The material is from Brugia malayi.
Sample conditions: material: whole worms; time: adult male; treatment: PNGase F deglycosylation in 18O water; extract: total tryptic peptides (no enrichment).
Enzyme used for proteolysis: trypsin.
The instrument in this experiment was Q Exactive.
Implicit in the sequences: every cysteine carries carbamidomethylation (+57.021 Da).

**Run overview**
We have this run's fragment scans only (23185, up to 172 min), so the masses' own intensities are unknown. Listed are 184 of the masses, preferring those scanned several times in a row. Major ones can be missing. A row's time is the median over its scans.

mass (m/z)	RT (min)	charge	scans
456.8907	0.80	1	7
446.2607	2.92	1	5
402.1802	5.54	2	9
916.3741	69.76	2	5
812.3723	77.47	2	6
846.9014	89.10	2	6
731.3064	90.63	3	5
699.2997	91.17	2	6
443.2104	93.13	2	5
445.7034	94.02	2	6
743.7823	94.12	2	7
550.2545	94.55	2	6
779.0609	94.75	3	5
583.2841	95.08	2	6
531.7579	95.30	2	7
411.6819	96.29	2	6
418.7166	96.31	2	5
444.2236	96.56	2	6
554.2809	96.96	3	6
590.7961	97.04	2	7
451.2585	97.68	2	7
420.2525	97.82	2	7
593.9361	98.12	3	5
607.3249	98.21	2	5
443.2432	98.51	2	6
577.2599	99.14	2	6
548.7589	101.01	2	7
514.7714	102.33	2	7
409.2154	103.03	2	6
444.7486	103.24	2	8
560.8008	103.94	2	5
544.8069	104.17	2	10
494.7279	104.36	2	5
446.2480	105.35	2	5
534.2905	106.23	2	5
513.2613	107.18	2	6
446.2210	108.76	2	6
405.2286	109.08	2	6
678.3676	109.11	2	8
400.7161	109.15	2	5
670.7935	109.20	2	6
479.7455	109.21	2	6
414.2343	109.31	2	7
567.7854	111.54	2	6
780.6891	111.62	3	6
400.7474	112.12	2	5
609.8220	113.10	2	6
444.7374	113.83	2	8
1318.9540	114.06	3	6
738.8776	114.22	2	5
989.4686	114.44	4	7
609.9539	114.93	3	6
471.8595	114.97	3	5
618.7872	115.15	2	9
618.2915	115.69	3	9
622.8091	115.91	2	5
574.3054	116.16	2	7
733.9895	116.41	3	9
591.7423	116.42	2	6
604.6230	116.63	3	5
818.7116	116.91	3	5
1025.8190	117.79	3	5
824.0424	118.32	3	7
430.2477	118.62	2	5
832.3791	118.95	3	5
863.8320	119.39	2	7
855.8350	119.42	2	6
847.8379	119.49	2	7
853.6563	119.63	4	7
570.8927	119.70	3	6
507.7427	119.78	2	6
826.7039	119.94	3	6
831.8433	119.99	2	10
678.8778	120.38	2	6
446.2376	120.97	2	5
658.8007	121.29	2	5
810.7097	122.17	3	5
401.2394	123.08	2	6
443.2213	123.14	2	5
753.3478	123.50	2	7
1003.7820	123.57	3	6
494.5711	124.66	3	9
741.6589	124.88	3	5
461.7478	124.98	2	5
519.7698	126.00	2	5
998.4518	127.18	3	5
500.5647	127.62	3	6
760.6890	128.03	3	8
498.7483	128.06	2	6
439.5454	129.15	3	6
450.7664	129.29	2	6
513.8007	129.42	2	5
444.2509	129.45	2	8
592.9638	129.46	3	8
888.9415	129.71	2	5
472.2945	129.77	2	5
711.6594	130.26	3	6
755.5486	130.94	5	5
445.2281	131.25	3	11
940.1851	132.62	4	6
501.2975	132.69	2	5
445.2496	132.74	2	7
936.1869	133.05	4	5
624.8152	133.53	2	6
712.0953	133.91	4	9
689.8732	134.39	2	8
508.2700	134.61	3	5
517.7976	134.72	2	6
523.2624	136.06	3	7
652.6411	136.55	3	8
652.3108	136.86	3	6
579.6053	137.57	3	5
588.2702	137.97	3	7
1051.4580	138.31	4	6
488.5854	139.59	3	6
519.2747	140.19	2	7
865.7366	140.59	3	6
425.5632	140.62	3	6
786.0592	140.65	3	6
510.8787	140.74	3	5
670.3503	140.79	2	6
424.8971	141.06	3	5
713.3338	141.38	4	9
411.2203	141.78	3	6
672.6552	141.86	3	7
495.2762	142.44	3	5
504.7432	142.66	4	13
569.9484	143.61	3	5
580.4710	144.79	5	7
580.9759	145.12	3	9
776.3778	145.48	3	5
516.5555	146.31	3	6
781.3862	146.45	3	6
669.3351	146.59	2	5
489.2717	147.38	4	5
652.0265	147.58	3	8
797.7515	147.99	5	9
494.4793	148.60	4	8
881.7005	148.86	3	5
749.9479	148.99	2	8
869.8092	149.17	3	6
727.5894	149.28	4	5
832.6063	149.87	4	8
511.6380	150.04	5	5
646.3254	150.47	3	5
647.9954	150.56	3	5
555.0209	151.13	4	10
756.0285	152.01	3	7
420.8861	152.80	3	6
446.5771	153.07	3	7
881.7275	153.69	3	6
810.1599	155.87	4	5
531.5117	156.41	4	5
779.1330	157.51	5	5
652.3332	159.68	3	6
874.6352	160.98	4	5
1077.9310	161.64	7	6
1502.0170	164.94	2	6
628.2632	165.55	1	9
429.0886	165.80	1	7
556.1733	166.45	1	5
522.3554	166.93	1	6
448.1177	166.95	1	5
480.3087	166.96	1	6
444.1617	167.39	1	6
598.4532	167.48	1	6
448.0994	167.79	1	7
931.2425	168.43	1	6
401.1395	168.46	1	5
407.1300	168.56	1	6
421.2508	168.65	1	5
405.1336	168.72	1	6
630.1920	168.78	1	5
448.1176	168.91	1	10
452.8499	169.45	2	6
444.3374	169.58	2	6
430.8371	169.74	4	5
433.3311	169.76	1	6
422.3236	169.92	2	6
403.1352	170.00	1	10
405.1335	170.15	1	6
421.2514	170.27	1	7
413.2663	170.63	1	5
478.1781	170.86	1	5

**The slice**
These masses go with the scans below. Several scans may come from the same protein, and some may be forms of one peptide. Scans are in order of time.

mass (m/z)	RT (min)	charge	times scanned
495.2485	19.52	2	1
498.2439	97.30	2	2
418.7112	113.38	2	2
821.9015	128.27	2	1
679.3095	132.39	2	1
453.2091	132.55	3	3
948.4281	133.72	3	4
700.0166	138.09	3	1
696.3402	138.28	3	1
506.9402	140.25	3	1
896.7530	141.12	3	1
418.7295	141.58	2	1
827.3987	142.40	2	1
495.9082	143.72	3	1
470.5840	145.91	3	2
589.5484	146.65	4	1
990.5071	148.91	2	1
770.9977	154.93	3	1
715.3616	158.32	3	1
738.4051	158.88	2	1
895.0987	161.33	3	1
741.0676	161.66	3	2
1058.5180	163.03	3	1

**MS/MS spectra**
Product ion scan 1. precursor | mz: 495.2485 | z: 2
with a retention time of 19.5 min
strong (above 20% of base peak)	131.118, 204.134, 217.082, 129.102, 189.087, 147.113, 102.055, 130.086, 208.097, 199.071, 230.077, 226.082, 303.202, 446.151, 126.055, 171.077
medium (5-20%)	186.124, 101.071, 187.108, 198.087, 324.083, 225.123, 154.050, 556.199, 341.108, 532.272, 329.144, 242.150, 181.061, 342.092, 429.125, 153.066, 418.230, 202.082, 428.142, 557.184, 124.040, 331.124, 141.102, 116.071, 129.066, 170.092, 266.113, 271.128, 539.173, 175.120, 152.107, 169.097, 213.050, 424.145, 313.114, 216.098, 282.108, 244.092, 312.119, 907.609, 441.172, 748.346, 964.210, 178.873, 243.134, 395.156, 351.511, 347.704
Ions assigned: 147.113 = y1; 204.134 = y2; 303.202 = y3; 418.230 = y4; 532.272 = y5; 748.346 = y7; 242.150 = b2; 129.102 = y1-H2O; 130.086 = y1-NH3; 186.124 = y2-H2O; 187.108 = y2-NH3; 225.123 = b2-NH3; 313.114 = SEN-H2O internal; 329.144 = NDV internal; 331.124 = SEN internal; 446.151 = SEND internal; 101.071 = Q immonium; 102.055 = E immonium
Rank 1: LQSENDVGK 95%

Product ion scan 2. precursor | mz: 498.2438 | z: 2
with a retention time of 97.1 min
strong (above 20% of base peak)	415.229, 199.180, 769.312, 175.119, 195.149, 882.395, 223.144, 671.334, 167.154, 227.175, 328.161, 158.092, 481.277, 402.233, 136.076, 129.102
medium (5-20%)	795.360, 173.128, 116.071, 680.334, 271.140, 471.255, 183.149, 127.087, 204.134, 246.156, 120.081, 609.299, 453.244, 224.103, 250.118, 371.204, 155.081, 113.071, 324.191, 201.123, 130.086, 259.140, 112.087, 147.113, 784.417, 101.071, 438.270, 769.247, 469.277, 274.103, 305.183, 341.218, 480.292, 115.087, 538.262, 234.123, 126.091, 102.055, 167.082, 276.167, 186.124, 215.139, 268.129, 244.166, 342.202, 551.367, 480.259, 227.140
Ions assigned: 175.119 = y1; 246.156 = y2; 538.262 = y4; 609.299 = y5; 680.334 = y6; 795.360 = y7; 882.395 = y8; 201.123 = b2; 158.092 = y1-NH3; 173.128 = a2; 274.103 = SDA internal; 102.055 = E immonium; 112.087 = R-NH3 immonium; 136.076 = Y immonium
Rank 1: ISDAAYEAR 99%

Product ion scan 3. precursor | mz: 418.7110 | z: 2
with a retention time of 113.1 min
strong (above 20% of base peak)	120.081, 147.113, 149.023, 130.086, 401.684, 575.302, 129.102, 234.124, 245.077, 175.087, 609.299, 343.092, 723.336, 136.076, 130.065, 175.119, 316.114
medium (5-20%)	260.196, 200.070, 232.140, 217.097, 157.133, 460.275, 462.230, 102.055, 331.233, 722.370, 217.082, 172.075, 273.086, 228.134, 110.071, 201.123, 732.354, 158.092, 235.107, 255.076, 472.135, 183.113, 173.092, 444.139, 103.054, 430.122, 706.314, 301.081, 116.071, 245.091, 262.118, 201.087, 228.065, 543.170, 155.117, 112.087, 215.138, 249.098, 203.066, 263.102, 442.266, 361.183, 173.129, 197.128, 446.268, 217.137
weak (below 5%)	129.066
Ions assigned: 147.113 = y1; 260.196 = y2; 331.233 = y3; 460.275 = y4; 575.302 = y5; 722.370 = y6; 262.118 = b2; 129.102 = y1-H2O; 130.086 = y1-NH3; 442.266 = y4-H2O; 245.091 = b2-NH3; 234.124 = a2; 316.114 = DEA internal; 102.055 = E immonium; 120.081 = F immonium
Rank 1: NFDEAIK 99%

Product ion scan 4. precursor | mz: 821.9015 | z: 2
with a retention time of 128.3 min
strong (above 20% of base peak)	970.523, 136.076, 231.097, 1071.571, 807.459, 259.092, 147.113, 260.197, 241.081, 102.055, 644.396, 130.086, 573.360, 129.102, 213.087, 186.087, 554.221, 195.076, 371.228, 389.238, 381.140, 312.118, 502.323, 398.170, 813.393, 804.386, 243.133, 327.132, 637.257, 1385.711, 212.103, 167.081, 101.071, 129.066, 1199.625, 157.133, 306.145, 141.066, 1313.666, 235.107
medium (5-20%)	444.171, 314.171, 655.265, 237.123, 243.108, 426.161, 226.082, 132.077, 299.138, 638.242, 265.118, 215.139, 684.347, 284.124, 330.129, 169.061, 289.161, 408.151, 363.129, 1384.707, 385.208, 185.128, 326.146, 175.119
Ions assigned: 147.113 = y1; 260.197 = y2; 389.238 = y3; 502.323 = y4; 573.360 = y5; 644.396 = y6; 807.459 = y7; 970.523 = y8; 1071.571 = y9; 1199.625 = y10; 1313.666 = y11; 1384.707 = y12; 259.092 = b2; 330.129 = b3; 444.171 = b4; 129.102 = y1-H2O; 130.086 = y1-NH3; 371.228 = y3-H2O; 684.347 = y12-NH3++; 241.081 = b2-H2O; 312.118 = b3-H2O; 426.161 = b4-H2O; 554.221 = b5-H2O; 655.265 = b6-H2O; 102.055 = a1; 231.097 = a2; 813.393 = parent-NH3++; 157.133 = AL-CO internal; 185.128 = AL internal; 186.087 = AN internal; 215.139 = LE-CO internal; 235.107 = YA internal; 237.123 = TY-CO internal; 243.108 = NQ internal; 243.133 = LE internal; 265.118 = TY internal; 299.138 = YY-CO internal; 306.145 = YAA internal; 314.171 = ALE internal; 327.132 = YY internal; 385.208 = AALE internal; 398.170 = YYA internal; 101.071 = Q immonium; 136.076 = Y immonium
Rank 1: EEANQTYYAALEIK 99%

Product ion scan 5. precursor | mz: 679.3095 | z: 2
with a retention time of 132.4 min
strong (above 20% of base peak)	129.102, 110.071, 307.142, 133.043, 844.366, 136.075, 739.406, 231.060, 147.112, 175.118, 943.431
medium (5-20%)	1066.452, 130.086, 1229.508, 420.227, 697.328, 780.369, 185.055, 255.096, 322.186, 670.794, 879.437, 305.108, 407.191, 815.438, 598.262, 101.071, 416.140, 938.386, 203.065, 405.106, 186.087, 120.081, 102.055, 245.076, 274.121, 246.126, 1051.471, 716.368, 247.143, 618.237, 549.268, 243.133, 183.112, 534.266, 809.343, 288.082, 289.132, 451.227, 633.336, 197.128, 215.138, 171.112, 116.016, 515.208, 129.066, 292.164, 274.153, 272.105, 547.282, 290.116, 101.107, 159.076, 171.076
Ions assigned: 147.112 = y1; 307.142 = y2; 420.227 = y3; 549.268 = y4; 1066.452 = y8; 1229.508 = y9; 292.164 = b2; 407.191 = b3; 809.343 = b6; 938.386 = b7; 1051.471 = b8; 129.102 = y1-H2O; 130.086 = y1-NH3; 289.132 = y2-H2O; 290.116 = y2-NH3; 274.153 = b2-H2O; 101.107 = a1; 670.794 = parent-NH3++; 405.106 = DEC internal; 102.055 = E immonium; 133.043 = C(cam) immonium; 136.075 = Y immonium
Rank 1: KYDECIELCK 99%
Apparently also in the isolation window: DDGQVM[Oxidation]VM[Oxidation]EFR/2 at m/z 679.79, with 175.118 = y1; 231.060 = b2; 288.082 = b3; 322.186 = y2; 416.140 = b4; 451.227 = y3; 515.208 = b5; 598.262 = y4; 697.328 = y5; 844.366 = y6; 943.431 = y7

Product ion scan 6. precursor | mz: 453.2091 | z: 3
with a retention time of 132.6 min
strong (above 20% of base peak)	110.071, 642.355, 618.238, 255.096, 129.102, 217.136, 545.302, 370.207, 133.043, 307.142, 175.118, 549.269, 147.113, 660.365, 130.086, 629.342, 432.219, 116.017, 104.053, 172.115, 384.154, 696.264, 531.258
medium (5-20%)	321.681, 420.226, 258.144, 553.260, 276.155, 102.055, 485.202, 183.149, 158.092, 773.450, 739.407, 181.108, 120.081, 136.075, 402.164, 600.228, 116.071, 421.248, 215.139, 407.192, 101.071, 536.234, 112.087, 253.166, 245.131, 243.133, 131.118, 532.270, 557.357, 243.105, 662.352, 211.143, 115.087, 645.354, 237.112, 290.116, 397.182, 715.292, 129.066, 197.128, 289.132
The same neutral mass as scan 5, in a different charge state and at about the same time. Recurring here: scan 5's b3, y1, y2, y3 and y4.
Ions assigned: 147.113 = y1; 307.142 = y2; 420.226 = y3; 549.269 = y4; 662.352 = y5; 407.192 = b3; 536.234 = b4; 696.264 = b5; 129.102 = y1-H2O; 130.086 = y1-NH3; 289.132 = y2-H2O; 290.116 = y2-NH3; 531.258 = y4-H2O; 102.055 = E immonium; 133.043 = C(cam) immonium; 136.075 = Y immonium
Rank 1: KYDECIELCK 99%

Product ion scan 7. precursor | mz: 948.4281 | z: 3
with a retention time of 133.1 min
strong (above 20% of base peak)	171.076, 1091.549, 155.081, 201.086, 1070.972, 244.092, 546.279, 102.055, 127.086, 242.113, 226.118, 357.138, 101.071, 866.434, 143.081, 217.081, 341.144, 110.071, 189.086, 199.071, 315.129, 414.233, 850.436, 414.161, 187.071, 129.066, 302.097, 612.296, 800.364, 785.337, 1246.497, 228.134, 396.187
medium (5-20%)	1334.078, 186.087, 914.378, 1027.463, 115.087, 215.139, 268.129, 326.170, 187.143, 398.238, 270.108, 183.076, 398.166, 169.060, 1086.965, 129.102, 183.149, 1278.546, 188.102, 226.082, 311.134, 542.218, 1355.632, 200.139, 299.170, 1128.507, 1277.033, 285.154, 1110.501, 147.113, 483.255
Ions assigned: 1246.497 = y13; 244.092 = b2; 315.129 = b3; 785.337 = b8; 914.378 = b9; 1027.463 = b10; 1128.507 = b11; 1355.632 = b13; 201.086 = y2-H2O; 226.082 = b2-H2O; 1110.501 = b11-H2O; 102.055 = E immonium
Rank 1: NEAGEANVELTLNIEGPLDEGADDASEA 90%

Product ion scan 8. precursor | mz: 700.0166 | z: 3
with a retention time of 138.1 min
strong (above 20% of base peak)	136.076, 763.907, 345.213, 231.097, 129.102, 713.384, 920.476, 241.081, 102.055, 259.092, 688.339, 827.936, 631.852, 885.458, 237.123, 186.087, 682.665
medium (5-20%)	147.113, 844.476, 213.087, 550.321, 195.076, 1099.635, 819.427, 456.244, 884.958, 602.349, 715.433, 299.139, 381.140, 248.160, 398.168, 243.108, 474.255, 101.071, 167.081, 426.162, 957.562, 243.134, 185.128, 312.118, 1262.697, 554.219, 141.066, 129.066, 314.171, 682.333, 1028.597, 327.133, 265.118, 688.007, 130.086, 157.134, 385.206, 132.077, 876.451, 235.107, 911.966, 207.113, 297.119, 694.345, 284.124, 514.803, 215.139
Relative to scan 4, this peptide measures about 455.24 Da heavier. Shared peaks include that scan's b2 and y1. Shifted by that mass: scan 4's y2 to 715.433 (y6 here), y3 to 844.476 (y7 here), y4 to 957.562 (y8 here), y5 to 1028.597 (y9 here), y6 to 1099.635 (y10 here).
Ions assigned: 147.113 = y1; 248.160 = y2; 345.213 = y3; 474.255 = y4; 602.349 = y5; 715.433 = y6; 844.476 = y7; 957.562 = y8; 1028.597 = y9; 514.803 = y9++; 1099.635 = y10; 550.321 = y10++; 1262.697 = y11; 631.852 = y11++; 713.384 = y12++; 763.907 = y13++; 827.936 = y14++; 884.958 = y15++; 920.476 = y16++; 259.092 = b2; 129.102 = y1-H2O; 130.086 = y1-NH3; 456.244 = y4-H2O; 819.427 = y14-NH3++; 876.451 = y15-NH3++; 911.966 = y16-NH3++; 241.081 = b2-H2O; 312.118 = b3-H2O; 426.162 = b4-H2O; 554.219 = b5-H2O; 102.055 = a1; 231.097 = a2; 694.345 = parent-NH3+++; 157.134 = AL-CO internal; 185.128 = AL internal; 186.087 = AN internal; 207.113 = YA-CO internal; 215.139 = LE-CO internal; 235.107 = YA internal; 237.123 = TY-CO internal; 243.108 = NQ internal; 243.134 = LE internal; 265.118 = TY internal; 299.139 = YY-CO internal; 314.171 = ALE internal; 327.133 = YY internal; 385.206 = AALE internal; 398.168 = YYA internal; 101.071 = Q immonium; 136.076 = Y immonium; 885.458 = y15++ isotope
Rank 1: EEANQTYYAALEIKEPTK 99%

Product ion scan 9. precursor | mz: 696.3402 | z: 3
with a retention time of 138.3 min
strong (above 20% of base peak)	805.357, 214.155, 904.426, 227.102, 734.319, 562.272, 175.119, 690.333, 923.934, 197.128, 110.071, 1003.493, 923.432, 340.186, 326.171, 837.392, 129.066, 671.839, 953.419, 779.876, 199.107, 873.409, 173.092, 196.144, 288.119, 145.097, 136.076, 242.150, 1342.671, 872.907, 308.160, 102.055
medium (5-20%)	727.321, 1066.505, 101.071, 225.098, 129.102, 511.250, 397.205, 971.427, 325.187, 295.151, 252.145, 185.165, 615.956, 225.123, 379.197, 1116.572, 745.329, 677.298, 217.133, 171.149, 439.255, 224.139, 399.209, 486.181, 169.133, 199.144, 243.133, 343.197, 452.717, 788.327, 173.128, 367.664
Ions assigned: 175.119 = y1; 399.209 = y3; 562.272 = y4; 677.298 = y5; 734.319 = y6; 367.664 = y6++; 805.357 = y7; 904.426 = y8; 452.717 = y8++; 1003.493 = y9; 1116.572 = y10; 1342.671 = y12; 671.839 = y12++; 779.876 = y14++; 837.392 = y15++; 872.907 = y16++; 923.432 = y17++; 615.956 = y17+++; 242.150 = b2; 343.197 = b3; 745.329 = b7; 971.427 = b9; 295.151 = y2-NH3; 788.327 = y7-NH3; 224.139 = b2-H2O; 225.123 = b2-NH3; 325.187 = b3-H2O; 326.171 = b3-NH3; 397.205 = b4-NH3; 511.250 = b5-H2O; 727.321 = b7-H2O; 953.419 = b9-H2O; 1066.505 = b10-H2O; 101.071 = a1; 214.155 = a2; 690.333 = parent-H2O+++; 129.066 = AG internal; 145.097 = TA-CO internal; 171.149 = VV-CO internal; 173.092 = TA internal; 199.107 = EP-CO internal; 199.144 = VV internal; 225.098 = SH internal; 227.102 = EP internal; 243.133 = EL internal; 288.119 = TAD internal; 340.186 = PEL internal; 439.255 = PELV internal; 102.055 = E immonium; 110.071 = H immonium; 136.076 = Y immonium; 873.409 = y16++ isotope; 923.934 = y17++ isotope
Rank 1: QITADSEPELVVAGDYSHR 99%

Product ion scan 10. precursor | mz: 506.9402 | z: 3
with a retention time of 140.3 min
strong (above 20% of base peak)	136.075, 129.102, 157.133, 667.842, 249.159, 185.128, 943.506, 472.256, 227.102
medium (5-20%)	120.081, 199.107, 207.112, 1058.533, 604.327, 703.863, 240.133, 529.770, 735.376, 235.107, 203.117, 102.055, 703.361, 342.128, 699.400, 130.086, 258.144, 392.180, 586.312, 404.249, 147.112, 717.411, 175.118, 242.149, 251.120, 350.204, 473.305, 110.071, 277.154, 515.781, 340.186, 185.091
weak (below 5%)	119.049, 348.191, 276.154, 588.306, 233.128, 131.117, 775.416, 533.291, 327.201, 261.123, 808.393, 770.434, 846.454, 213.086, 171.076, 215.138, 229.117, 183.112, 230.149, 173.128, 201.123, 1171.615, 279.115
Ions assigned: 147.112 = y1; 276.154 = y2; 404.249 = y3; 533.291 = y4; 604.327 = y5; 717.411 = y6; 846.454 = y7; 943.506 = y8; 472.256 = y8++; 1058.533 = y9; 529.770 = y9++; 1171.615 = y10; 586.312 = y10++; 667.842 = y11++; 703.361 = y12++; 185.128 = b2; 348.191 = b3; 129.102 = y1-H2O; 130.086 = y1-NH3; 258.144 = y2-H2O; 699.400 = y6-H2O; 350.204 = y6-H2O++; 157.133 = a2; 185.091 = DP-CO internal; 199.107 = PE-CO internal; 201.123 = ID-CO internal; 207.112 = AY-CO internal; 213.086 = DP internal; 227.102 = PE internal; 229.117 = ID internal; 235.107 = AY internal; 249.159 = YI-CO internal; 277.154 = YI internal; 340.186 = PEI internal; 342.128 = DPE internal; 392.180 = YID internal; 102.055 = E immonium; 136.075 = Y immonium; 703.863 = y12++ isotope
Rank 1: LAYIDPEIAEKEK 99%

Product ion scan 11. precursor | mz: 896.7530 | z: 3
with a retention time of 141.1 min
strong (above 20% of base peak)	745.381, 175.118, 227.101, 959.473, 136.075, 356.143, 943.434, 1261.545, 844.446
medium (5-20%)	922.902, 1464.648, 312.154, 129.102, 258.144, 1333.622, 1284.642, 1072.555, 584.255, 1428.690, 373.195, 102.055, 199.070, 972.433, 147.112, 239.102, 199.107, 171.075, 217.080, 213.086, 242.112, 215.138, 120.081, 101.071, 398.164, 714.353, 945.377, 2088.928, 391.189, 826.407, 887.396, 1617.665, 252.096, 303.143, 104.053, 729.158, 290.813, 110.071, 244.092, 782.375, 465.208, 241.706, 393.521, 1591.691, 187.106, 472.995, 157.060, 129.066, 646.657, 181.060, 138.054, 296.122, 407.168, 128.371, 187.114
Ions assigned: none made
Rank 1: not identified

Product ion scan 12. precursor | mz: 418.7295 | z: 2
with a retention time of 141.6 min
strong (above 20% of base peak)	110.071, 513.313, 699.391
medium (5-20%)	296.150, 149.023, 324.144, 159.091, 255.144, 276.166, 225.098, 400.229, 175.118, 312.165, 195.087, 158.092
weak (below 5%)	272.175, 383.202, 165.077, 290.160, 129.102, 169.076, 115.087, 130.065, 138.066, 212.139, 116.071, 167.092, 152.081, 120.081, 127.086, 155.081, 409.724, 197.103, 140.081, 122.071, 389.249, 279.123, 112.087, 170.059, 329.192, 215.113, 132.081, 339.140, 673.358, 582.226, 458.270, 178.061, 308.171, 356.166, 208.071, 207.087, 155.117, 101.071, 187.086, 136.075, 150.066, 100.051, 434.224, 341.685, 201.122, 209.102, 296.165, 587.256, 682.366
Ions assigned: 175.118 = y1; 329.192 = y3; 400.229 = y4; 513.313 = y5; 699.391 = y6; 324.144 = b2; 158.092 = y1-NH3; 255.144 = y2-NH3; 312.165 = y3-NH3; 383.202 = y4-NH3; 682.366 = y6-NH3; 341.685 = y6-NH3++; 296.150 = a2; 409.724 = parent-H2O++; 127.086 = GP-CO internal; 155.081 = GP internal; 110.071 = H immonium; 112.087 = R-NH3 immonium; 159.091 = W immonium
Rank 1: HWIAGPR 99%

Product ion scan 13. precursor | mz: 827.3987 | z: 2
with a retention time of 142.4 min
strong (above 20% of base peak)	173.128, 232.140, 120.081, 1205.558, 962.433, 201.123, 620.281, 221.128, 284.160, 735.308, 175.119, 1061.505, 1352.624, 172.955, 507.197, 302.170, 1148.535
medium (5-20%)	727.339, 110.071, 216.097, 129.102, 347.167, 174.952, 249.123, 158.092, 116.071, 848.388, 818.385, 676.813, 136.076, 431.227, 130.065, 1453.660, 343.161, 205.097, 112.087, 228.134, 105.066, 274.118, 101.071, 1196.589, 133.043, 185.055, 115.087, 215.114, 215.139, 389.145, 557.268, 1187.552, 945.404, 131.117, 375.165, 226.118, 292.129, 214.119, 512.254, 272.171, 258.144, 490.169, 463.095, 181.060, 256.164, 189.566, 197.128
Ions assigned: 175.119 = y1; 232.140 = y2; 347.167 = y3; 507.197 = y4; 620.281 = y5; 735.308 = y6; 848.388 = y7; 962.433 = y8; 1061.505 = y9; 1148.535 = y10; 1205.558 = y11; 1352.624 = y12; 676.813 = y12++; 1453.660 = y13; 727.339 = y13++; 201.123 = b2; 302.170 = b3; 158.092 = y1-NH3; 215.114 = y2-NH3; 490.169 = y4-NH3; 945.404 = y8-NH3; 1187.552 = y11-H2O; 284.160 = b3-H2O; 431.227 = b4-H2O; 173.128 = a2; 818.385 = parent-H2O++; 197.128 = LT-H2O internal; 205.097 = FG internal; 214.119 = VN internal; 215.139 = LT internal; 221.128 = TF-CO internal; 228.134 = NL internal; 249.123 = TF internal; 274.118 = FGS-H2O internal; 292.129 = FGS internal; 343.161 = NLD internal; 389.145 = DLC internal; 112.087 = R-NH3 immonium; 120.081 = F immonium; 133.043 = C(cam) immonium
Rank 1: SLTFGSVNLDLCDGR 99%

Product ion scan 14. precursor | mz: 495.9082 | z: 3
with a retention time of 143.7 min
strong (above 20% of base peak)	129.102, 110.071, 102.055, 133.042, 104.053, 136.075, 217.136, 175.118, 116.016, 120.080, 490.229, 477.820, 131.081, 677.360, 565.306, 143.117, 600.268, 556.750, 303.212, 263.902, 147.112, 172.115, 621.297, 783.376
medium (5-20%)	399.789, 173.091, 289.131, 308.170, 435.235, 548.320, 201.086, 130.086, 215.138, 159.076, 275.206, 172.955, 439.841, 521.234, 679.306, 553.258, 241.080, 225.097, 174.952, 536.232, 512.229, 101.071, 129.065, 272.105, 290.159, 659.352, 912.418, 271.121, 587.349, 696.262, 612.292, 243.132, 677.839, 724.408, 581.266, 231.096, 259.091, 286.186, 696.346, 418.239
Compared with scan 6, this peptide measures about 128.10 Da heavier. Recurring here: that scan's b4, b5 and y1. Shifted by that mass: scan 6's y2 to 435.235 (y3 here), y3 to 548.320 (y4 here), y4 to 677.360 (y5 here).
Ions assigned: 147.112 = y1; 275.206 = y2; 435.235 = y3; 548.320 = y4; 677.360 = y5; 679.306 = y10++; 536.232 = b4; 696.262 = b5; 129.102 = y1-H2O; 130.086 = y1-NH3; 659.352 = y5-H2O; 490.229 = parent-NH3+++; 102.055 = E immonium; 133.042 = C(cam) immonium; 136.075 = Y immonium
Rank 1: KYDECIELCKK 99%
Apparently also in the isolation window: AVHSADDSSAEESMFDRK/4 at m/z 496.22, with 303.212 = y2; 308.170 = b3; 418.239 = y3; 565.306 = y4; 581.266 = b6; 696.346 = y5; 783.376 = y6; 912.418 = y7

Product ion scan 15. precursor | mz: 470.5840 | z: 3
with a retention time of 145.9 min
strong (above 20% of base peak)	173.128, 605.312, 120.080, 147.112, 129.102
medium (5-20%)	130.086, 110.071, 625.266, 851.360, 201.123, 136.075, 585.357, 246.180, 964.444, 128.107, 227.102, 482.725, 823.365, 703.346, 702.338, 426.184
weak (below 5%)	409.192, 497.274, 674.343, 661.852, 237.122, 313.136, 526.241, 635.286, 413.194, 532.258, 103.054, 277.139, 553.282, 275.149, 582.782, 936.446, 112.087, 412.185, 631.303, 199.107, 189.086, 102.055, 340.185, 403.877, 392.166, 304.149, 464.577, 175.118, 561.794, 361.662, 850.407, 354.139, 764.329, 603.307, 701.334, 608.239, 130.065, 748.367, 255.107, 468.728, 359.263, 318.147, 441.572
Ions assigned: 147.112 = y1; 246.180 = y2; 359.263 = y3; 585.357 = y5; 497.274 = y8++; 561.794 = y9++; 605.312 = y10++; 403.877 = y10+++; 661.852 = y11++; 441.572 = y11+++; 201.123 = b2; 413.194 = b7++; 526.241 = b9++; 582.782 = b10++; 129.102 = y1-H2O; 130.086 = y1-NH3; 553.282 = y9-NH3++; 173.128 = a2; 464.577 = parent-H2O+++; 199.107 = PE-CO internal; 227.102 = PE internal; 340.185 = PEI internal; 354.139 = SEH internal; 409.192 = HRD internal; 102.055 = E immonium; 110.071 = H immonium; 112.087 = R-NH3 immonium
Rank 1: SLSEHRDPEIVK 99%

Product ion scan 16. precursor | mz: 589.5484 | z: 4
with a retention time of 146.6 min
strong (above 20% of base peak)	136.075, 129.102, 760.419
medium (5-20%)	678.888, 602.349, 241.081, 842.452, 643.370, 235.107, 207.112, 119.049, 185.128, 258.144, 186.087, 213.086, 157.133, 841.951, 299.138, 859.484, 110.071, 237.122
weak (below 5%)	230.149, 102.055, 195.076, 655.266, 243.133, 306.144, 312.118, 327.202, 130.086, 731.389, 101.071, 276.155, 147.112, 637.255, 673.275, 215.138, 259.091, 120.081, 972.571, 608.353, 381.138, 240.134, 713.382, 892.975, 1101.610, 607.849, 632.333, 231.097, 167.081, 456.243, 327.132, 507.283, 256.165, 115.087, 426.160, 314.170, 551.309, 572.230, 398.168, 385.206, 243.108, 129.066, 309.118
Relative to scan 8, the neutral mass is about 257.14 Da heavier. Shared peaks include that scan's b2 and y1. Moved by the same mass: scan 8's y3 to 602.349 (y5 here), y4 to 731.389 (y6 here), y5 to 859.484 (y7 here), y6 to 972.571 (y8 here), y7 to 1101.610 (y9 here).
Ions assigned: 147.112 = y1; 276.155 = y2; 602.349 = y5; 731.389 = y6; 859.484 = y7; 972.571 = y8; 1101.610 = y9; 551.309 = y9++; 607.849 = y10++; 643.370 = y11++; 678.888 = y12++; 760.419 = y13++; 507.283 = y13+++; 841.951 = y14++; 259.091 = b2; 572.230 = b5; 673.275 = b6; 129.102 = y1-H2O; 130.086 = y1-NH3; 258.144 = y2-H2O; 713.382 = y6-H2O; 842.452 = y7-NH3; 241.081 = b2-H2O; 312.118 = b3-H2O; 426.160 = b4-H2O; 655.266 = b6-H2O; 102.055 = a1; 231.097 = a2; 157.133 = AL-CO internal; 185.128 = AL internal; 186.087 = AN internal; 207.112 = YA-CO internal; 215.138 = LE-CO internal; 230.149 = TK internal; 235.107 = YA internal; 243.108 = NQ internal; 243.133 = LE internal; 256.165 = AAL internal; 299.138 = YY-CO internal; 306.144 = YAA internal; 314.170 = ALE internal; 327.132 = YY internal; 327.202 = PTK internal; 385.206 = AALE internal; 398.168 = YYA internal; 456.243 = KEPT internal; 101.071 = Q immonium; 136.075 = Y immonium; 608.353 = y10++ isotope
Rank 1: EEANQTYYAALEIKEPTKEK 99%

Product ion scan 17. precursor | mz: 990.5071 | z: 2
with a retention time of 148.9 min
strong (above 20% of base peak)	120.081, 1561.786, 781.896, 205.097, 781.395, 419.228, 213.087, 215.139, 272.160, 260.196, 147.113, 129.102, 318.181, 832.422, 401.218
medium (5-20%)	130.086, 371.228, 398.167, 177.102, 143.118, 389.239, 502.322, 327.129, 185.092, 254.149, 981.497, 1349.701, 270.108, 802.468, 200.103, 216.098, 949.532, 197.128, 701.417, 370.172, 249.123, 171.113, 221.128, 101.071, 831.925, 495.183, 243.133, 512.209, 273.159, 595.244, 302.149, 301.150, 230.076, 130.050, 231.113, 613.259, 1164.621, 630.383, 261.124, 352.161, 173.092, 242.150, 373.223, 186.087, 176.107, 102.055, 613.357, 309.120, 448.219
Ions assigned: 147.113 = y1; 260.196 = y2; 389.239 = y3; 502.322 = y4; 630.383 = y5; 701.417 = y6; 802.468 = y7; 949.532 = y8; 1164.621 = y10; 1349.701 = y13; 1561.786 = y15; 781.395 = y15++; 831.925 = y16++; 205.097 = b2; 318.181 = b3; 419.228 = b4; 129.102 = y1-H2O; 130.086 = y1-NH3; 371.228 = y3-H2O; 613.357 = y5-NH3; 401.218 = b4-H2O; 177.102 = a2; 981.497 = parent-H2O++; 143.118 = GL-CO internal; 171.113 = GL internal; 173.092 = TA internal; 185.092 = PD-CO internal; 186.087 = AN internal; 197.128 = LT-H2O internal; 200.103 = AQ internal; 213.087 = PD internal; 215.139 = LT internal; 216.098 = NT internal; 221.128 = TF-CO internal; 230.076 = DGG internal; 231.113 = TF-H2O internal; 242.150 = QL internal; 243.133 = LE internal; 249.123 = TF internal; 254.149 = GLT-H2O internal; 270.108 = PDG internal; 272.160 = GLT internal; 301.150 = TAQ internal; 327.129 = PDGG internal; 398.167 = PDGGA internal; 448.219 = FTAQ internal; 512.209 = PDGGAN internal; 101.071 = Q immonium; 102.055 = E immonium; 120.081 = F immonium; 781.896 = y15++ isotope; 832.422 = y16++ isotope
Rank 1: FGLTPDGGANTFTAQLELK 99%

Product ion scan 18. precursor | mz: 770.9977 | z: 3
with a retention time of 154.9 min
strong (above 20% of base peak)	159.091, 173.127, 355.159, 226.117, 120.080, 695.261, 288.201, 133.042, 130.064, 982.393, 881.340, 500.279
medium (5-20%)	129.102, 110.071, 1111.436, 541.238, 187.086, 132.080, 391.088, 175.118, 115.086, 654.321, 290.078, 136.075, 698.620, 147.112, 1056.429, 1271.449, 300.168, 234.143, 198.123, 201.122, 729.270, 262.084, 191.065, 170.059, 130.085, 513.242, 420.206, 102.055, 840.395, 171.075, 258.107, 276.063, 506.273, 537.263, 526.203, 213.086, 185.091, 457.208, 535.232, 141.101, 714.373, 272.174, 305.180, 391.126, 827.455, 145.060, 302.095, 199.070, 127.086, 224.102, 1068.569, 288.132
Ions assigned: 147.112 = y1; 234.143 = y2; 305.180 = y3; 420.206 = y4; 535.232 = y5; 695.261 = y6; 881.340 = y7; 982.393 = y8; 1111.436 = y9; 1271.449 = y10; 729.270 = y11++; 201.122 = b2; 129.102 = y1-H2O; 130.085 = y1-NH3; 537.263 = b5-H2O; 173.127 = a2; 302.095 = DDA internal; 355.159 = PQE internal; 391.088 = CDD internal; 391.126 = CET internal; 541.238 = PQEW internal; 654.321 = PQEWL internal; 840.395 = PQEWLW internal; 102.055 = E immonium; 133.042 = C(cam) immonium; 159.091 = W immonium
Rank 1: SLPQEWLWCETWCDDASK 99%

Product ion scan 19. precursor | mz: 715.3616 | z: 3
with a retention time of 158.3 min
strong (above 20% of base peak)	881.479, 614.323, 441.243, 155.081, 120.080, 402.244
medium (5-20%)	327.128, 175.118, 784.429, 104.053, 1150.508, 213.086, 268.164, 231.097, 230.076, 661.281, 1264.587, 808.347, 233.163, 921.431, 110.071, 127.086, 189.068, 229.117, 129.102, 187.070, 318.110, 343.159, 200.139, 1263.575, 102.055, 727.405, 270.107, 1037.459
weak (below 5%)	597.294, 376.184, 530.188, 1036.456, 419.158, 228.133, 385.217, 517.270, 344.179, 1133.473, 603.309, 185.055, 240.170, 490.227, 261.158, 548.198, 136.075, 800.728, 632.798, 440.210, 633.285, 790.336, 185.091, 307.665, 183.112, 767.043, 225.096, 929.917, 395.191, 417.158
Ions assigned: 175.118 = y1; 402.244 = y3; 517.270 = y4; 614.323 = y5; 307.665 = y5++; 727.405 = y6; 784.429 = y7; 881.479 = y8; 441.243 = y8++; 189.068 = b2; 318.110 = b3; 419.158 = b4; 548.198 = b5; 661.281 = b6; 808.347 = b7; 921.431 = b8; 1036.456 = b9; 1150.508 = b10; 1263.575 = b11; 385.217 = y3-NH3; 597.294 = y5-NH3; 603.309 = y11-H2O++; 530.188 = b5-H2O; 790.336 = b7-H2O; 1133.473 = b10-NH3; 633.285 = a6; 127.086 = PG-CO internal; 155.081 = PG internal; 185.091 = PD-CO internal; 187.070 = GE internal; 200.139 = NL-CO internal; 213.086 = PD internal; 228.133 = NL internal; 229.117 = ID internal; 230.076 = DN internal; 231.097 = ET internal; 233.163 = IF-CO internal; 261.158 = IF internal; 268.164 = LPG internal; 327.128 = PDN internal; 343.159 = IDN internal; 344.179 = TEI internal; 376.184 = FID internal; 417.158 = GETE internal; 440.210 = DNLP internal; 490.227 = FIDN internal; 102.055 = E immonium; 104.053 = M immonium; 120.080 = F immonium; 1037.459 = b9 isotope; 1264.587 = b11 isotope
Rank 1: MGETEIFIDNLPGLPDNIR 99%

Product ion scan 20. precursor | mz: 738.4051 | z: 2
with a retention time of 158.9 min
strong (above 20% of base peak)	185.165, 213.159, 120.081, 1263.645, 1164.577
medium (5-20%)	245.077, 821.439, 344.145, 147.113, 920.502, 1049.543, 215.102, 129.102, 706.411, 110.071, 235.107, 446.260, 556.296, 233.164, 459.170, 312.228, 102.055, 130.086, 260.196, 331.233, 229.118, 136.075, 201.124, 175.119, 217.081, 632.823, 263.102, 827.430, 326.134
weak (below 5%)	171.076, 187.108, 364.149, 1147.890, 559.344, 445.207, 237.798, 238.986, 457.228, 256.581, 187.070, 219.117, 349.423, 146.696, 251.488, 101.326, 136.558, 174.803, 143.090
Ions assigned: 147.113 = y1; 260.196 = y2; 331.233 = y3; 446.260 = y4; 559.344 = y5; 706.411 = y6; 821.439 = y7; 920.502 = y8; 1049.543 = y9; 1164.577 = y10; 1263.645 = y11; 213.159 = b2; 312.228 = b3; 556.296 = b5; 129.102 = y1-H2O; 130.086 = y1-NH3; 185.165 = a2; 187.070 = DA internal; 187.108 = VD-CO internal; 201.124 = EV-CO internal; 215.102 = VD internal; 217.081 = DE-CO internal; 229.118 = EV internal; 235.107 = DF-CO internal; 245.077 = DE internal; 263.102 = DF internal; 326.134 = VDE-H2O internal; 344.145 = VDE internal; 457.228 = LVDE internal; 459.170 = DEVD internal; 102.055 = E immonium; 120.081 = F immonium
Rank 1: VLVDEVDFIDALK 99%

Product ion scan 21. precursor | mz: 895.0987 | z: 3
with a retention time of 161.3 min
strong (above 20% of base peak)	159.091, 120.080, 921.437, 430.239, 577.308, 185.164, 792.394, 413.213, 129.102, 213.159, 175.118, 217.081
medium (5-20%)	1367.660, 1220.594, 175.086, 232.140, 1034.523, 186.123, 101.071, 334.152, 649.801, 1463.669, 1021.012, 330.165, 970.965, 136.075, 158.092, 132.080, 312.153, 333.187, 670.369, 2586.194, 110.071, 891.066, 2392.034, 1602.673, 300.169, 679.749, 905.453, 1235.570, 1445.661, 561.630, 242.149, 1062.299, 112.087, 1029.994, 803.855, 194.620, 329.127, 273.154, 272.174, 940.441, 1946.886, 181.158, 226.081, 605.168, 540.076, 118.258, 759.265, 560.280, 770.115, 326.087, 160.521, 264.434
Ions assigned: 175.118 = y1; 232.140 = y2; 333.187 = y3; 430.239 = y4; 577.308 = y5; 792.394 = y7; 921.437 = y8; 1034.523 = y9; 1220.594 = y10; 1367.660 = y11; 213.159 = b2; 670.369 = b6; 1463.669 = b13; 158.092 = y1-NH3; 413.213 = y4-NH3; 560.280 = y5-NH3; 1445.661 = b13-H2O; 185.164 = a2; 217.081 = SE internal; 242.149 = LQ internal; 272.174 = WL-CO internal; 300.169 = WL internal; 312.153 = ISE-H2O internal; 330.165 = ISE internal; 334.152 = FW internal; 101.071 = Q immonium; 112.087 = R-NH3 immonium; 120.080 = F immonium; 159.091 = W immonium
Rank 1: VISELQCGENSVFWLESQFPTGR 99%

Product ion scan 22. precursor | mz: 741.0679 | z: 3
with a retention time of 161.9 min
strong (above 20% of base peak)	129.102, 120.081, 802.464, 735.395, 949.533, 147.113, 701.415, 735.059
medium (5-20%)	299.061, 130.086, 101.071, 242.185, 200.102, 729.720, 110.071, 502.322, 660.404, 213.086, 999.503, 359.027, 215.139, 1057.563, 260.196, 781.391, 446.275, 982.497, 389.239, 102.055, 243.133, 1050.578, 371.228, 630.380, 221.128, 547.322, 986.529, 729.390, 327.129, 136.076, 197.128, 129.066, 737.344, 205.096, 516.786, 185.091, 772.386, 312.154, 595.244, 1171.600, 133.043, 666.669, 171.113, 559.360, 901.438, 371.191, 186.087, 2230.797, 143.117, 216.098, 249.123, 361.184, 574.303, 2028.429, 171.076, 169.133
Relative to scan 17, this peptide measures about 241.18 Da heavier. Shared peaks include scan 17's y2, y3, y4, y5, y6, y7, y8 and y15++. Shifted by that mass: scan 17's b2 to 446.275 (b4 here), b3 to 559.360 (b5 here), b4 to 660.404 (b6 here).
Ions assigned: 147.113 = y1; 260.196 = y2; 389.239 = y3; 502.322 = y4; 630.380 = y5; 701.415 = y6; 802.464 = y7; 949.533 = y8; 1050.578 = y9; 781.391 = y15++; 242.185 = b2; 446.275 = b4; 559.360 = b5; 660.404 = b6; 986.529 = b10; 1057.563 = b11; 1171.600 = b12; 129.102 = y1-H2O; 130.086 = y1-NH3; 371.228 = y3-H2O; 516.786 = y9-H2O++; 574.303 = y10-NH3++; 772.386 = y15-H2O++; 735.059 = parent-H2O+++; 735.395 = parent-NH3+++; 129.066 = GA internal; 143.117 = GL-CO internal; 171.113 = GL internal; 185.091 = PD-CO internal; 186.087 = AN internal; 197.128 = LT-H2O internal; 200.102 = AQ internal; 205.096 = FG internal; 213.086 = PD internal; 215.139 = LT internal; 216.098 = NT internal; 221.128 = TF-CO internal; 243.133 = LE internal; 249.123 = TF internal; 327.129 = PDGG internal; 371.191 = QLE internal; 101.071 = Q immonium; 102.055 = E immonium; 120.081 = F immonium
Rank 1: IKFGLTPDGGANTFTAQLELK 99%

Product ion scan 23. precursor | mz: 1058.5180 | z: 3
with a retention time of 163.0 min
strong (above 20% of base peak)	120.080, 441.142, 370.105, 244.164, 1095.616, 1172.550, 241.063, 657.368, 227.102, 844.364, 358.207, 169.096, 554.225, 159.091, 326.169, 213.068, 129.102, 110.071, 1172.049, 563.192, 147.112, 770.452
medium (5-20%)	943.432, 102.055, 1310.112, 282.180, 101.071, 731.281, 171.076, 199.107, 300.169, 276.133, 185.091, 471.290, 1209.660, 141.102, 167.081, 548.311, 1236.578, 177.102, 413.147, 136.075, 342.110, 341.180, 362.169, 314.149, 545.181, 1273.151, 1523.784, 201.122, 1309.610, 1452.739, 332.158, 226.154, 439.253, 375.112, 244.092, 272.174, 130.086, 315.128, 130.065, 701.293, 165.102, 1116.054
Ions assigned: 147.112 = y1; 244.164 = y2; 358.207 = y3; 471.290 = y4; 657.368 = y5; 770.452 = y6; 1095.616 = y9; 548.311 = y9++; 1209.660 = y10; 1452.739 = y12; 1523.784 = y13; 1116.054 = y19++; 563.192 = b6; 731.281 = b8; 844.364 = b9; 943.432 = b10; 129.102 = y1-H2O; 130.086 = y1-NH3; 226.154 = y2-H2O; 341.180 = y3-NH3; 171.076 = b2-H2O; 545.181 = b6-H2O; 141.102 = PA-CO internal; 169.096 = PA internal; 199.107 = PE-CO internal; 227.102 = PE internal; 244.092 = DQ internal; 272.174 = IW-CO internal; 276.133 = FQ internal; 282.180 = PAI internal; 300.169 = IW internal; 315.128 = QAD internal; 326.169 = PEV internal; 362.169 = VFD internal; 375.112 = DSGD internal; 439.253 = PEVI internal; 101.071 = Q immonium; 102.055 = E immonium; 120.080 = F immonium; 159.091 = W immonium
Rank 1: TSDSGDPAIVFDIGFQADQNPEVIWLNPK 99%

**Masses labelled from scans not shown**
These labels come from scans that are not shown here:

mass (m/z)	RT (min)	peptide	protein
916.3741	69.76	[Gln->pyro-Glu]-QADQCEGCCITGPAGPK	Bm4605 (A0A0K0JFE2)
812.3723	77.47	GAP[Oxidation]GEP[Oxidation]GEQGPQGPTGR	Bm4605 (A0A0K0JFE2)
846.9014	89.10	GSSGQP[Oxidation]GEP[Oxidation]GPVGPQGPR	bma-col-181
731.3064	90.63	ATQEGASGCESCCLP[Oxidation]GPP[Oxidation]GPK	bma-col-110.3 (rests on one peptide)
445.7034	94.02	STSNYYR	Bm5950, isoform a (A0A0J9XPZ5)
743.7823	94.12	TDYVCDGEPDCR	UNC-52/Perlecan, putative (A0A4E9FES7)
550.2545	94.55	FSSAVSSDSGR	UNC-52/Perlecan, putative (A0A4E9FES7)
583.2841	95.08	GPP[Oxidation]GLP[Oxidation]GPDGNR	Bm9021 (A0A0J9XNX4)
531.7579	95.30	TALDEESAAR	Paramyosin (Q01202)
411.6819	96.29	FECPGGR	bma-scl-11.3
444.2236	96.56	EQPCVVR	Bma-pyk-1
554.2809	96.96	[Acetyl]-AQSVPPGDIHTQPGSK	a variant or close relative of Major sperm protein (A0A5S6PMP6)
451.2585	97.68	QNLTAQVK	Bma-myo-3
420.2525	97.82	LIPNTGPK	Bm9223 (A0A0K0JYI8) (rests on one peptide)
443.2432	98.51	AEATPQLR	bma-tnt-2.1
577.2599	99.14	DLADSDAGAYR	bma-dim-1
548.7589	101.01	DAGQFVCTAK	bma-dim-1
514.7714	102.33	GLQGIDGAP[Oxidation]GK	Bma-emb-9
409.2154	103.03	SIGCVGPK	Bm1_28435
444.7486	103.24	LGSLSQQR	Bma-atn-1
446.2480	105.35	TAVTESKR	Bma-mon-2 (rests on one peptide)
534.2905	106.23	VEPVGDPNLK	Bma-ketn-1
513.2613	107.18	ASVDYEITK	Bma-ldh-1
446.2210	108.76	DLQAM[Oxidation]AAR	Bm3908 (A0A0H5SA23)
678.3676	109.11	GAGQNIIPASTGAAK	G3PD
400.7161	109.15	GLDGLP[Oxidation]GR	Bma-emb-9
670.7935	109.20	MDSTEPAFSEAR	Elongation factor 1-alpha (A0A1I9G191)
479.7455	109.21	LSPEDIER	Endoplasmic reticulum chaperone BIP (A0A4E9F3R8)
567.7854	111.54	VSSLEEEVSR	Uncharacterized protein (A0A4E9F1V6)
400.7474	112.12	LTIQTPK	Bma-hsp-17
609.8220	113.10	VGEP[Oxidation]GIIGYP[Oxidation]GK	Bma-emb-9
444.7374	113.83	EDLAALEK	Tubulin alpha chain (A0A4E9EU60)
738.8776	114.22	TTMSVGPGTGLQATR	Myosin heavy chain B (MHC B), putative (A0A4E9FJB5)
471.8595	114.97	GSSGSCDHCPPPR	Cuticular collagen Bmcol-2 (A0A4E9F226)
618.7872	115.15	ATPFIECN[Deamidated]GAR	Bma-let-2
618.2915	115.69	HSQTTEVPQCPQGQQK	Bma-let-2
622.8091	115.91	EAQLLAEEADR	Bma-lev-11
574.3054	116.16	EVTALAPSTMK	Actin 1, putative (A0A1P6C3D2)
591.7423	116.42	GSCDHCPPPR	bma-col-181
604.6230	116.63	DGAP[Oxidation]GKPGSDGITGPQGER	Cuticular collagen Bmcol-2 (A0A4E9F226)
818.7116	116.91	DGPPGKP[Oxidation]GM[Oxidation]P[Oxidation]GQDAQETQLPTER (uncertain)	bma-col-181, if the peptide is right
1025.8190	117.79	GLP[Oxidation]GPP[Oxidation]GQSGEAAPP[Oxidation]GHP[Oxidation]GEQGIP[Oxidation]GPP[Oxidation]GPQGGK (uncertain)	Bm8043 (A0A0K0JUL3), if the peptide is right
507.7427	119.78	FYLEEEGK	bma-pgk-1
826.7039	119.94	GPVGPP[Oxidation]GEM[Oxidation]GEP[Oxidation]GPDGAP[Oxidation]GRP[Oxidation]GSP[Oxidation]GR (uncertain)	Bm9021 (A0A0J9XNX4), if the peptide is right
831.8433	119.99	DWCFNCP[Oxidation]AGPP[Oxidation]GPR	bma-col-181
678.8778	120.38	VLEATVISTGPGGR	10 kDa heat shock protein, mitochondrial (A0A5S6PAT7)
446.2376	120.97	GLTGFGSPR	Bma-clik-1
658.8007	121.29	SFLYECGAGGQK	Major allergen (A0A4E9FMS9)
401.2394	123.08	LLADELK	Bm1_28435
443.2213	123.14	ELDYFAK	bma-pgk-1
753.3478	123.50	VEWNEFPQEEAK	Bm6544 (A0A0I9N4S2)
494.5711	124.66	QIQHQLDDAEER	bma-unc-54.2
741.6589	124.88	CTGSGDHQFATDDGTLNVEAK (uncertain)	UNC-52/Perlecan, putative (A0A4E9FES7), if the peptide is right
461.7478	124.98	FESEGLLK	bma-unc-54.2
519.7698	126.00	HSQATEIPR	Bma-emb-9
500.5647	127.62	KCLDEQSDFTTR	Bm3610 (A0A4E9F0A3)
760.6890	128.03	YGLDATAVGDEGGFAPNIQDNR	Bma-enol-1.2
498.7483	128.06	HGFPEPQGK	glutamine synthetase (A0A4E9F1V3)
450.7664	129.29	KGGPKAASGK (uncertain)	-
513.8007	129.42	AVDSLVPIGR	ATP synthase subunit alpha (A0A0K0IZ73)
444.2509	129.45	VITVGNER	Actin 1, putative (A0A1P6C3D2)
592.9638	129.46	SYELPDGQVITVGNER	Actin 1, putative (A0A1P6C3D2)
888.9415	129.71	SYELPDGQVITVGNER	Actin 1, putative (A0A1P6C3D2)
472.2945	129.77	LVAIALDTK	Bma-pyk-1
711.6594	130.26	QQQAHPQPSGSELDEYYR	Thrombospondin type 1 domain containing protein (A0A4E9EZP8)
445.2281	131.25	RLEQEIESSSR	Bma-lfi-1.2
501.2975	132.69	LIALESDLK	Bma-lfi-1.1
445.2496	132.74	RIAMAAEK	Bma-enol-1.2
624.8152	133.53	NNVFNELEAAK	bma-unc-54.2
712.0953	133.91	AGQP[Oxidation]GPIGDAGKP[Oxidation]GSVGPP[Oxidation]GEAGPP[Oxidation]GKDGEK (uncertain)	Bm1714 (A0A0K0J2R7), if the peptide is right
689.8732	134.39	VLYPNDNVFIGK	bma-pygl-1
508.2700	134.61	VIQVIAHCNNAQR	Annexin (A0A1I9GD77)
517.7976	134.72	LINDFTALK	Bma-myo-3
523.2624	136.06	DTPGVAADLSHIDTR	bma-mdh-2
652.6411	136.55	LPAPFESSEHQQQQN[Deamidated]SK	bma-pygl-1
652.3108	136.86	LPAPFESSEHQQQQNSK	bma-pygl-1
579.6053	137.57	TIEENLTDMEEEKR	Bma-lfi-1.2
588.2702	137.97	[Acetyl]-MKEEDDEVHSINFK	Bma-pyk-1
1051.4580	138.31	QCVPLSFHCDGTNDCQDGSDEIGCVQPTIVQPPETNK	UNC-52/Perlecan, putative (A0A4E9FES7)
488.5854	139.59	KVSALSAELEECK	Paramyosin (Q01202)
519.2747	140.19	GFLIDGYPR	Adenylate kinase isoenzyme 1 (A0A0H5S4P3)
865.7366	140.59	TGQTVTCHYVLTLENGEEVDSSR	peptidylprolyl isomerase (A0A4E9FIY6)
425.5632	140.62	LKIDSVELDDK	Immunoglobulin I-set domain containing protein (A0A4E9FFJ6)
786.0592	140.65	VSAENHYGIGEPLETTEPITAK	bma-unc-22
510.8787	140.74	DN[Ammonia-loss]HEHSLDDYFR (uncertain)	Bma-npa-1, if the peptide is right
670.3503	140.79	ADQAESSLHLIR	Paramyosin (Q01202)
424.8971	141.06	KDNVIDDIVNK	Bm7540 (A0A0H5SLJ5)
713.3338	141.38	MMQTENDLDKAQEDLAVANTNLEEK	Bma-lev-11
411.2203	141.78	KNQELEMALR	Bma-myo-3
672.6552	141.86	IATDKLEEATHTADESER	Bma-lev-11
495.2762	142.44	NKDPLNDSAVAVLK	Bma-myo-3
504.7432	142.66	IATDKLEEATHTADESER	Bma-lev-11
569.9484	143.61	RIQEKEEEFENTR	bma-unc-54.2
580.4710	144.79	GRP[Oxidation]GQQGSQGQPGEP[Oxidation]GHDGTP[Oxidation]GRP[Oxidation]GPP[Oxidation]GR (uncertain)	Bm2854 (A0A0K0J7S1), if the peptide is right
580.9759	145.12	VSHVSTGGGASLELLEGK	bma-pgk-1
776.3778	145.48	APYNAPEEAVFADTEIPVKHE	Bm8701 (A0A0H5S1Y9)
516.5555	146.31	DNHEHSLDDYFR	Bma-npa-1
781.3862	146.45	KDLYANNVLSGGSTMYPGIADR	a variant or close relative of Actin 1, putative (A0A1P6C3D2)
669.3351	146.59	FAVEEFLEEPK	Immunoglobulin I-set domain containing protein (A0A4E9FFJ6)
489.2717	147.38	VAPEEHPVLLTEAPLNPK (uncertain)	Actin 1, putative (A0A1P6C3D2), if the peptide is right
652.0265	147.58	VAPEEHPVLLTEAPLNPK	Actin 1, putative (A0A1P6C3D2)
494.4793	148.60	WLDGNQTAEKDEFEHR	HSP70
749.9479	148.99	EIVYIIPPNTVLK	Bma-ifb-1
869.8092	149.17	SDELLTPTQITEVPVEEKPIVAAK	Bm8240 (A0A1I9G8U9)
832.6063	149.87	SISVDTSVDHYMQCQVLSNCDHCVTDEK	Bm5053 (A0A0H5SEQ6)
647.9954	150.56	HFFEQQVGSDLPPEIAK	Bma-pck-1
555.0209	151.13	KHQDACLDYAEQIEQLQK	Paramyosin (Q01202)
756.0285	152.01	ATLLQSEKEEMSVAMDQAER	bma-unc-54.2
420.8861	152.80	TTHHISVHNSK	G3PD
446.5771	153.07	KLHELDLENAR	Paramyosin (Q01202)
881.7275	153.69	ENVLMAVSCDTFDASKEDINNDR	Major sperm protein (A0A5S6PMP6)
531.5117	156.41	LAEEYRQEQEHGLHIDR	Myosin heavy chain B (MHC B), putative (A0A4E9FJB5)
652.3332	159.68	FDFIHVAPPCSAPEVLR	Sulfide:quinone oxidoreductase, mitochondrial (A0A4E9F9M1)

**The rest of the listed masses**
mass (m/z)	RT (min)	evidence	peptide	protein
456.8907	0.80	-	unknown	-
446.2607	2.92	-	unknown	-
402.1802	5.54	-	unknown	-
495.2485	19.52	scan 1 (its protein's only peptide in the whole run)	LQSENDVGK	Bm6817 (A0A0H5S2E0) (rests on one peptide)
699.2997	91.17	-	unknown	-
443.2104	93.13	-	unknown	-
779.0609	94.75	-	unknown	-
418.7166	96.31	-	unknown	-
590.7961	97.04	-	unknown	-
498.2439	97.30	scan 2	ISDAAYEAR	Bma-uggt-1
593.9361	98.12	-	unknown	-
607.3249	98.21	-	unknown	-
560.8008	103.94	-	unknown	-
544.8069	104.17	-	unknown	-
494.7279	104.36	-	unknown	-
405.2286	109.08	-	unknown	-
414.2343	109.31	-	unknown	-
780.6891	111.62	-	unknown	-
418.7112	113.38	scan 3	NFDEAIK	bma-sti-1
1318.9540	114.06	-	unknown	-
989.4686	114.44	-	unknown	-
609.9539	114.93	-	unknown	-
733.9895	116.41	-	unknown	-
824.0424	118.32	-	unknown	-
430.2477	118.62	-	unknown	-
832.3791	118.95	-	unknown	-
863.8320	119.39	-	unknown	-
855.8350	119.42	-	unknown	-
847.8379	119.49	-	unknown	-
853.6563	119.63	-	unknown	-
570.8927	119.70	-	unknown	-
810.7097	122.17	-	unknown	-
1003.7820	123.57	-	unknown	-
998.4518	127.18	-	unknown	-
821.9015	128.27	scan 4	EEANQTYYAALEIK	bma-dim-1
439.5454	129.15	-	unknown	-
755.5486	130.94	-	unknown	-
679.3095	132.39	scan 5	KYDECIELCK	bma-sti-1
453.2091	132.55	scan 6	KYDECIELCK	bma-sti-1
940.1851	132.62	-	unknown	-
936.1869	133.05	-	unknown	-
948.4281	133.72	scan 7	NEAGEANVELTLNIEGPLDEGADDASEA	bma-dim-1
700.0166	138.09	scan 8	EEANQTYYAALEIKEPTK	bma-dim-1
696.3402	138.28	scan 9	QITADSEPELVVAGDYSHR	bma-dpf-4
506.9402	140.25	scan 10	LAYIDPEIAEKEK	bma-sti-1
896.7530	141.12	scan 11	unknown	-
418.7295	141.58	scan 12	HWIAGPR	Strictosidine synthase family protein (A0A4E9G1A5)
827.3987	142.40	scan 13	SLTFGSVNLDLCDGR	Strictosidine synthase family protein (A0A4E9G1A5)
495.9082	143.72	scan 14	KYDECIELCKK	bma-sti-1
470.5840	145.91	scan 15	SLSEHRDPEIVK	bma-sti-1
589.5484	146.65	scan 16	EEANQTYYAALEIKEPTKEK	bma-dim-1
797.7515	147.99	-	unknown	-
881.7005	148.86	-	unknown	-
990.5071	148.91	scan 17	FGLTPDGGANTFTAQLELK	bma-dim-1
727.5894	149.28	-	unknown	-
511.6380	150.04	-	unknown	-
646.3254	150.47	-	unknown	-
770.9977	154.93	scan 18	SLPQEWLWCETWCDDASK	Bma-uggt-1
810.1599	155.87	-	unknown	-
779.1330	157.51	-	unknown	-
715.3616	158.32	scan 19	MGETEIFIDNLPGLPDNIR	Strictosidine synthase family protein (A0A4E9G1A5)
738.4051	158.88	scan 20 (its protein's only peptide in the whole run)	VLVDEVDFIDALK	Bm10566 (A0A0H5SA83) (rests on one peptide)
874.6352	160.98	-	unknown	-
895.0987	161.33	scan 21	VISELQCGENSVFWLESQFPTGR	bma-dpf-4
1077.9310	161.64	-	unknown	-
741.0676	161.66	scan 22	IKFGLTPDGGANTFTAQLELK	bma-dim-1
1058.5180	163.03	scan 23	TSDSGDPAIVFDIGFQADQNPEVIWLNPK	bma-dim-1
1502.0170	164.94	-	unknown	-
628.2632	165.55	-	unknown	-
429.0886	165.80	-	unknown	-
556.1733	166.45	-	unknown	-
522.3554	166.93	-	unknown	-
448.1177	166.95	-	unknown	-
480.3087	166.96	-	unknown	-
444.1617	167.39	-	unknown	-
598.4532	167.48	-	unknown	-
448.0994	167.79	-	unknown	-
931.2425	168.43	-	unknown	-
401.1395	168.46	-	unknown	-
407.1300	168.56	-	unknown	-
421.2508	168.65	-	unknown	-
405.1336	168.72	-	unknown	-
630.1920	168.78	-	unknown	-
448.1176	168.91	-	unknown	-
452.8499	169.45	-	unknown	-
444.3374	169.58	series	probably an ethoxylated polymer, one of a series with steps of C2H4O	-
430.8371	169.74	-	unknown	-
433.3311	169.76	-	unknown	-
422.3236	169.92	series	probably an ethoxylated polymer, one of a series with steps of C2H4O	-
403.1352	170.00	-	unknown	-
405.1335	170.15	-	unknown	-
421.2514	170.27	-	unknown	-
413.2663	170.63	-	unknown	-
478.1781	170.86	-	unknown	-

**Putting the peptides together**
- Scans 2 and 18: 2 peptides of BMA-UGGT-1 (Bma-uggt-1, A0A0K0JDM9). These scans cover residues 1039-1047 and 1451-1468 of its 1532 residues.
- Scans 3, 5, 6, 10, 14 and 15: 5 peptides of Stress-induced-phosphoprotein 1 (bma-sti-1, A0A0J9Y4X1). These scans cover residues 19-25, 53-63, 105-116 and 131-143 of its 319 residues.
- Scans 4, 7, 8, 16, 17, 22 and 23: 7 peptides of BMA-DIM-1 (bma-dim-1, A0A0K0J5A2). These scans cover residues 158-177, 220-248, 258-278 and 294-321 of its 321 residues.
- Scans 9 and 21: 2 peptides of BMA-DPF-4 (bma-dpf-4, A0A0K0J8Y7). These scans cover residues 30-52 and 105-123 of its 644 residues.
- Scans 12, 13 and 19: 3 peptides of Strictosidine synthase family protein (Bm10670, A0A4E9G1A5). These scans cover residues 94-108 and 249-274 of its 387 residues.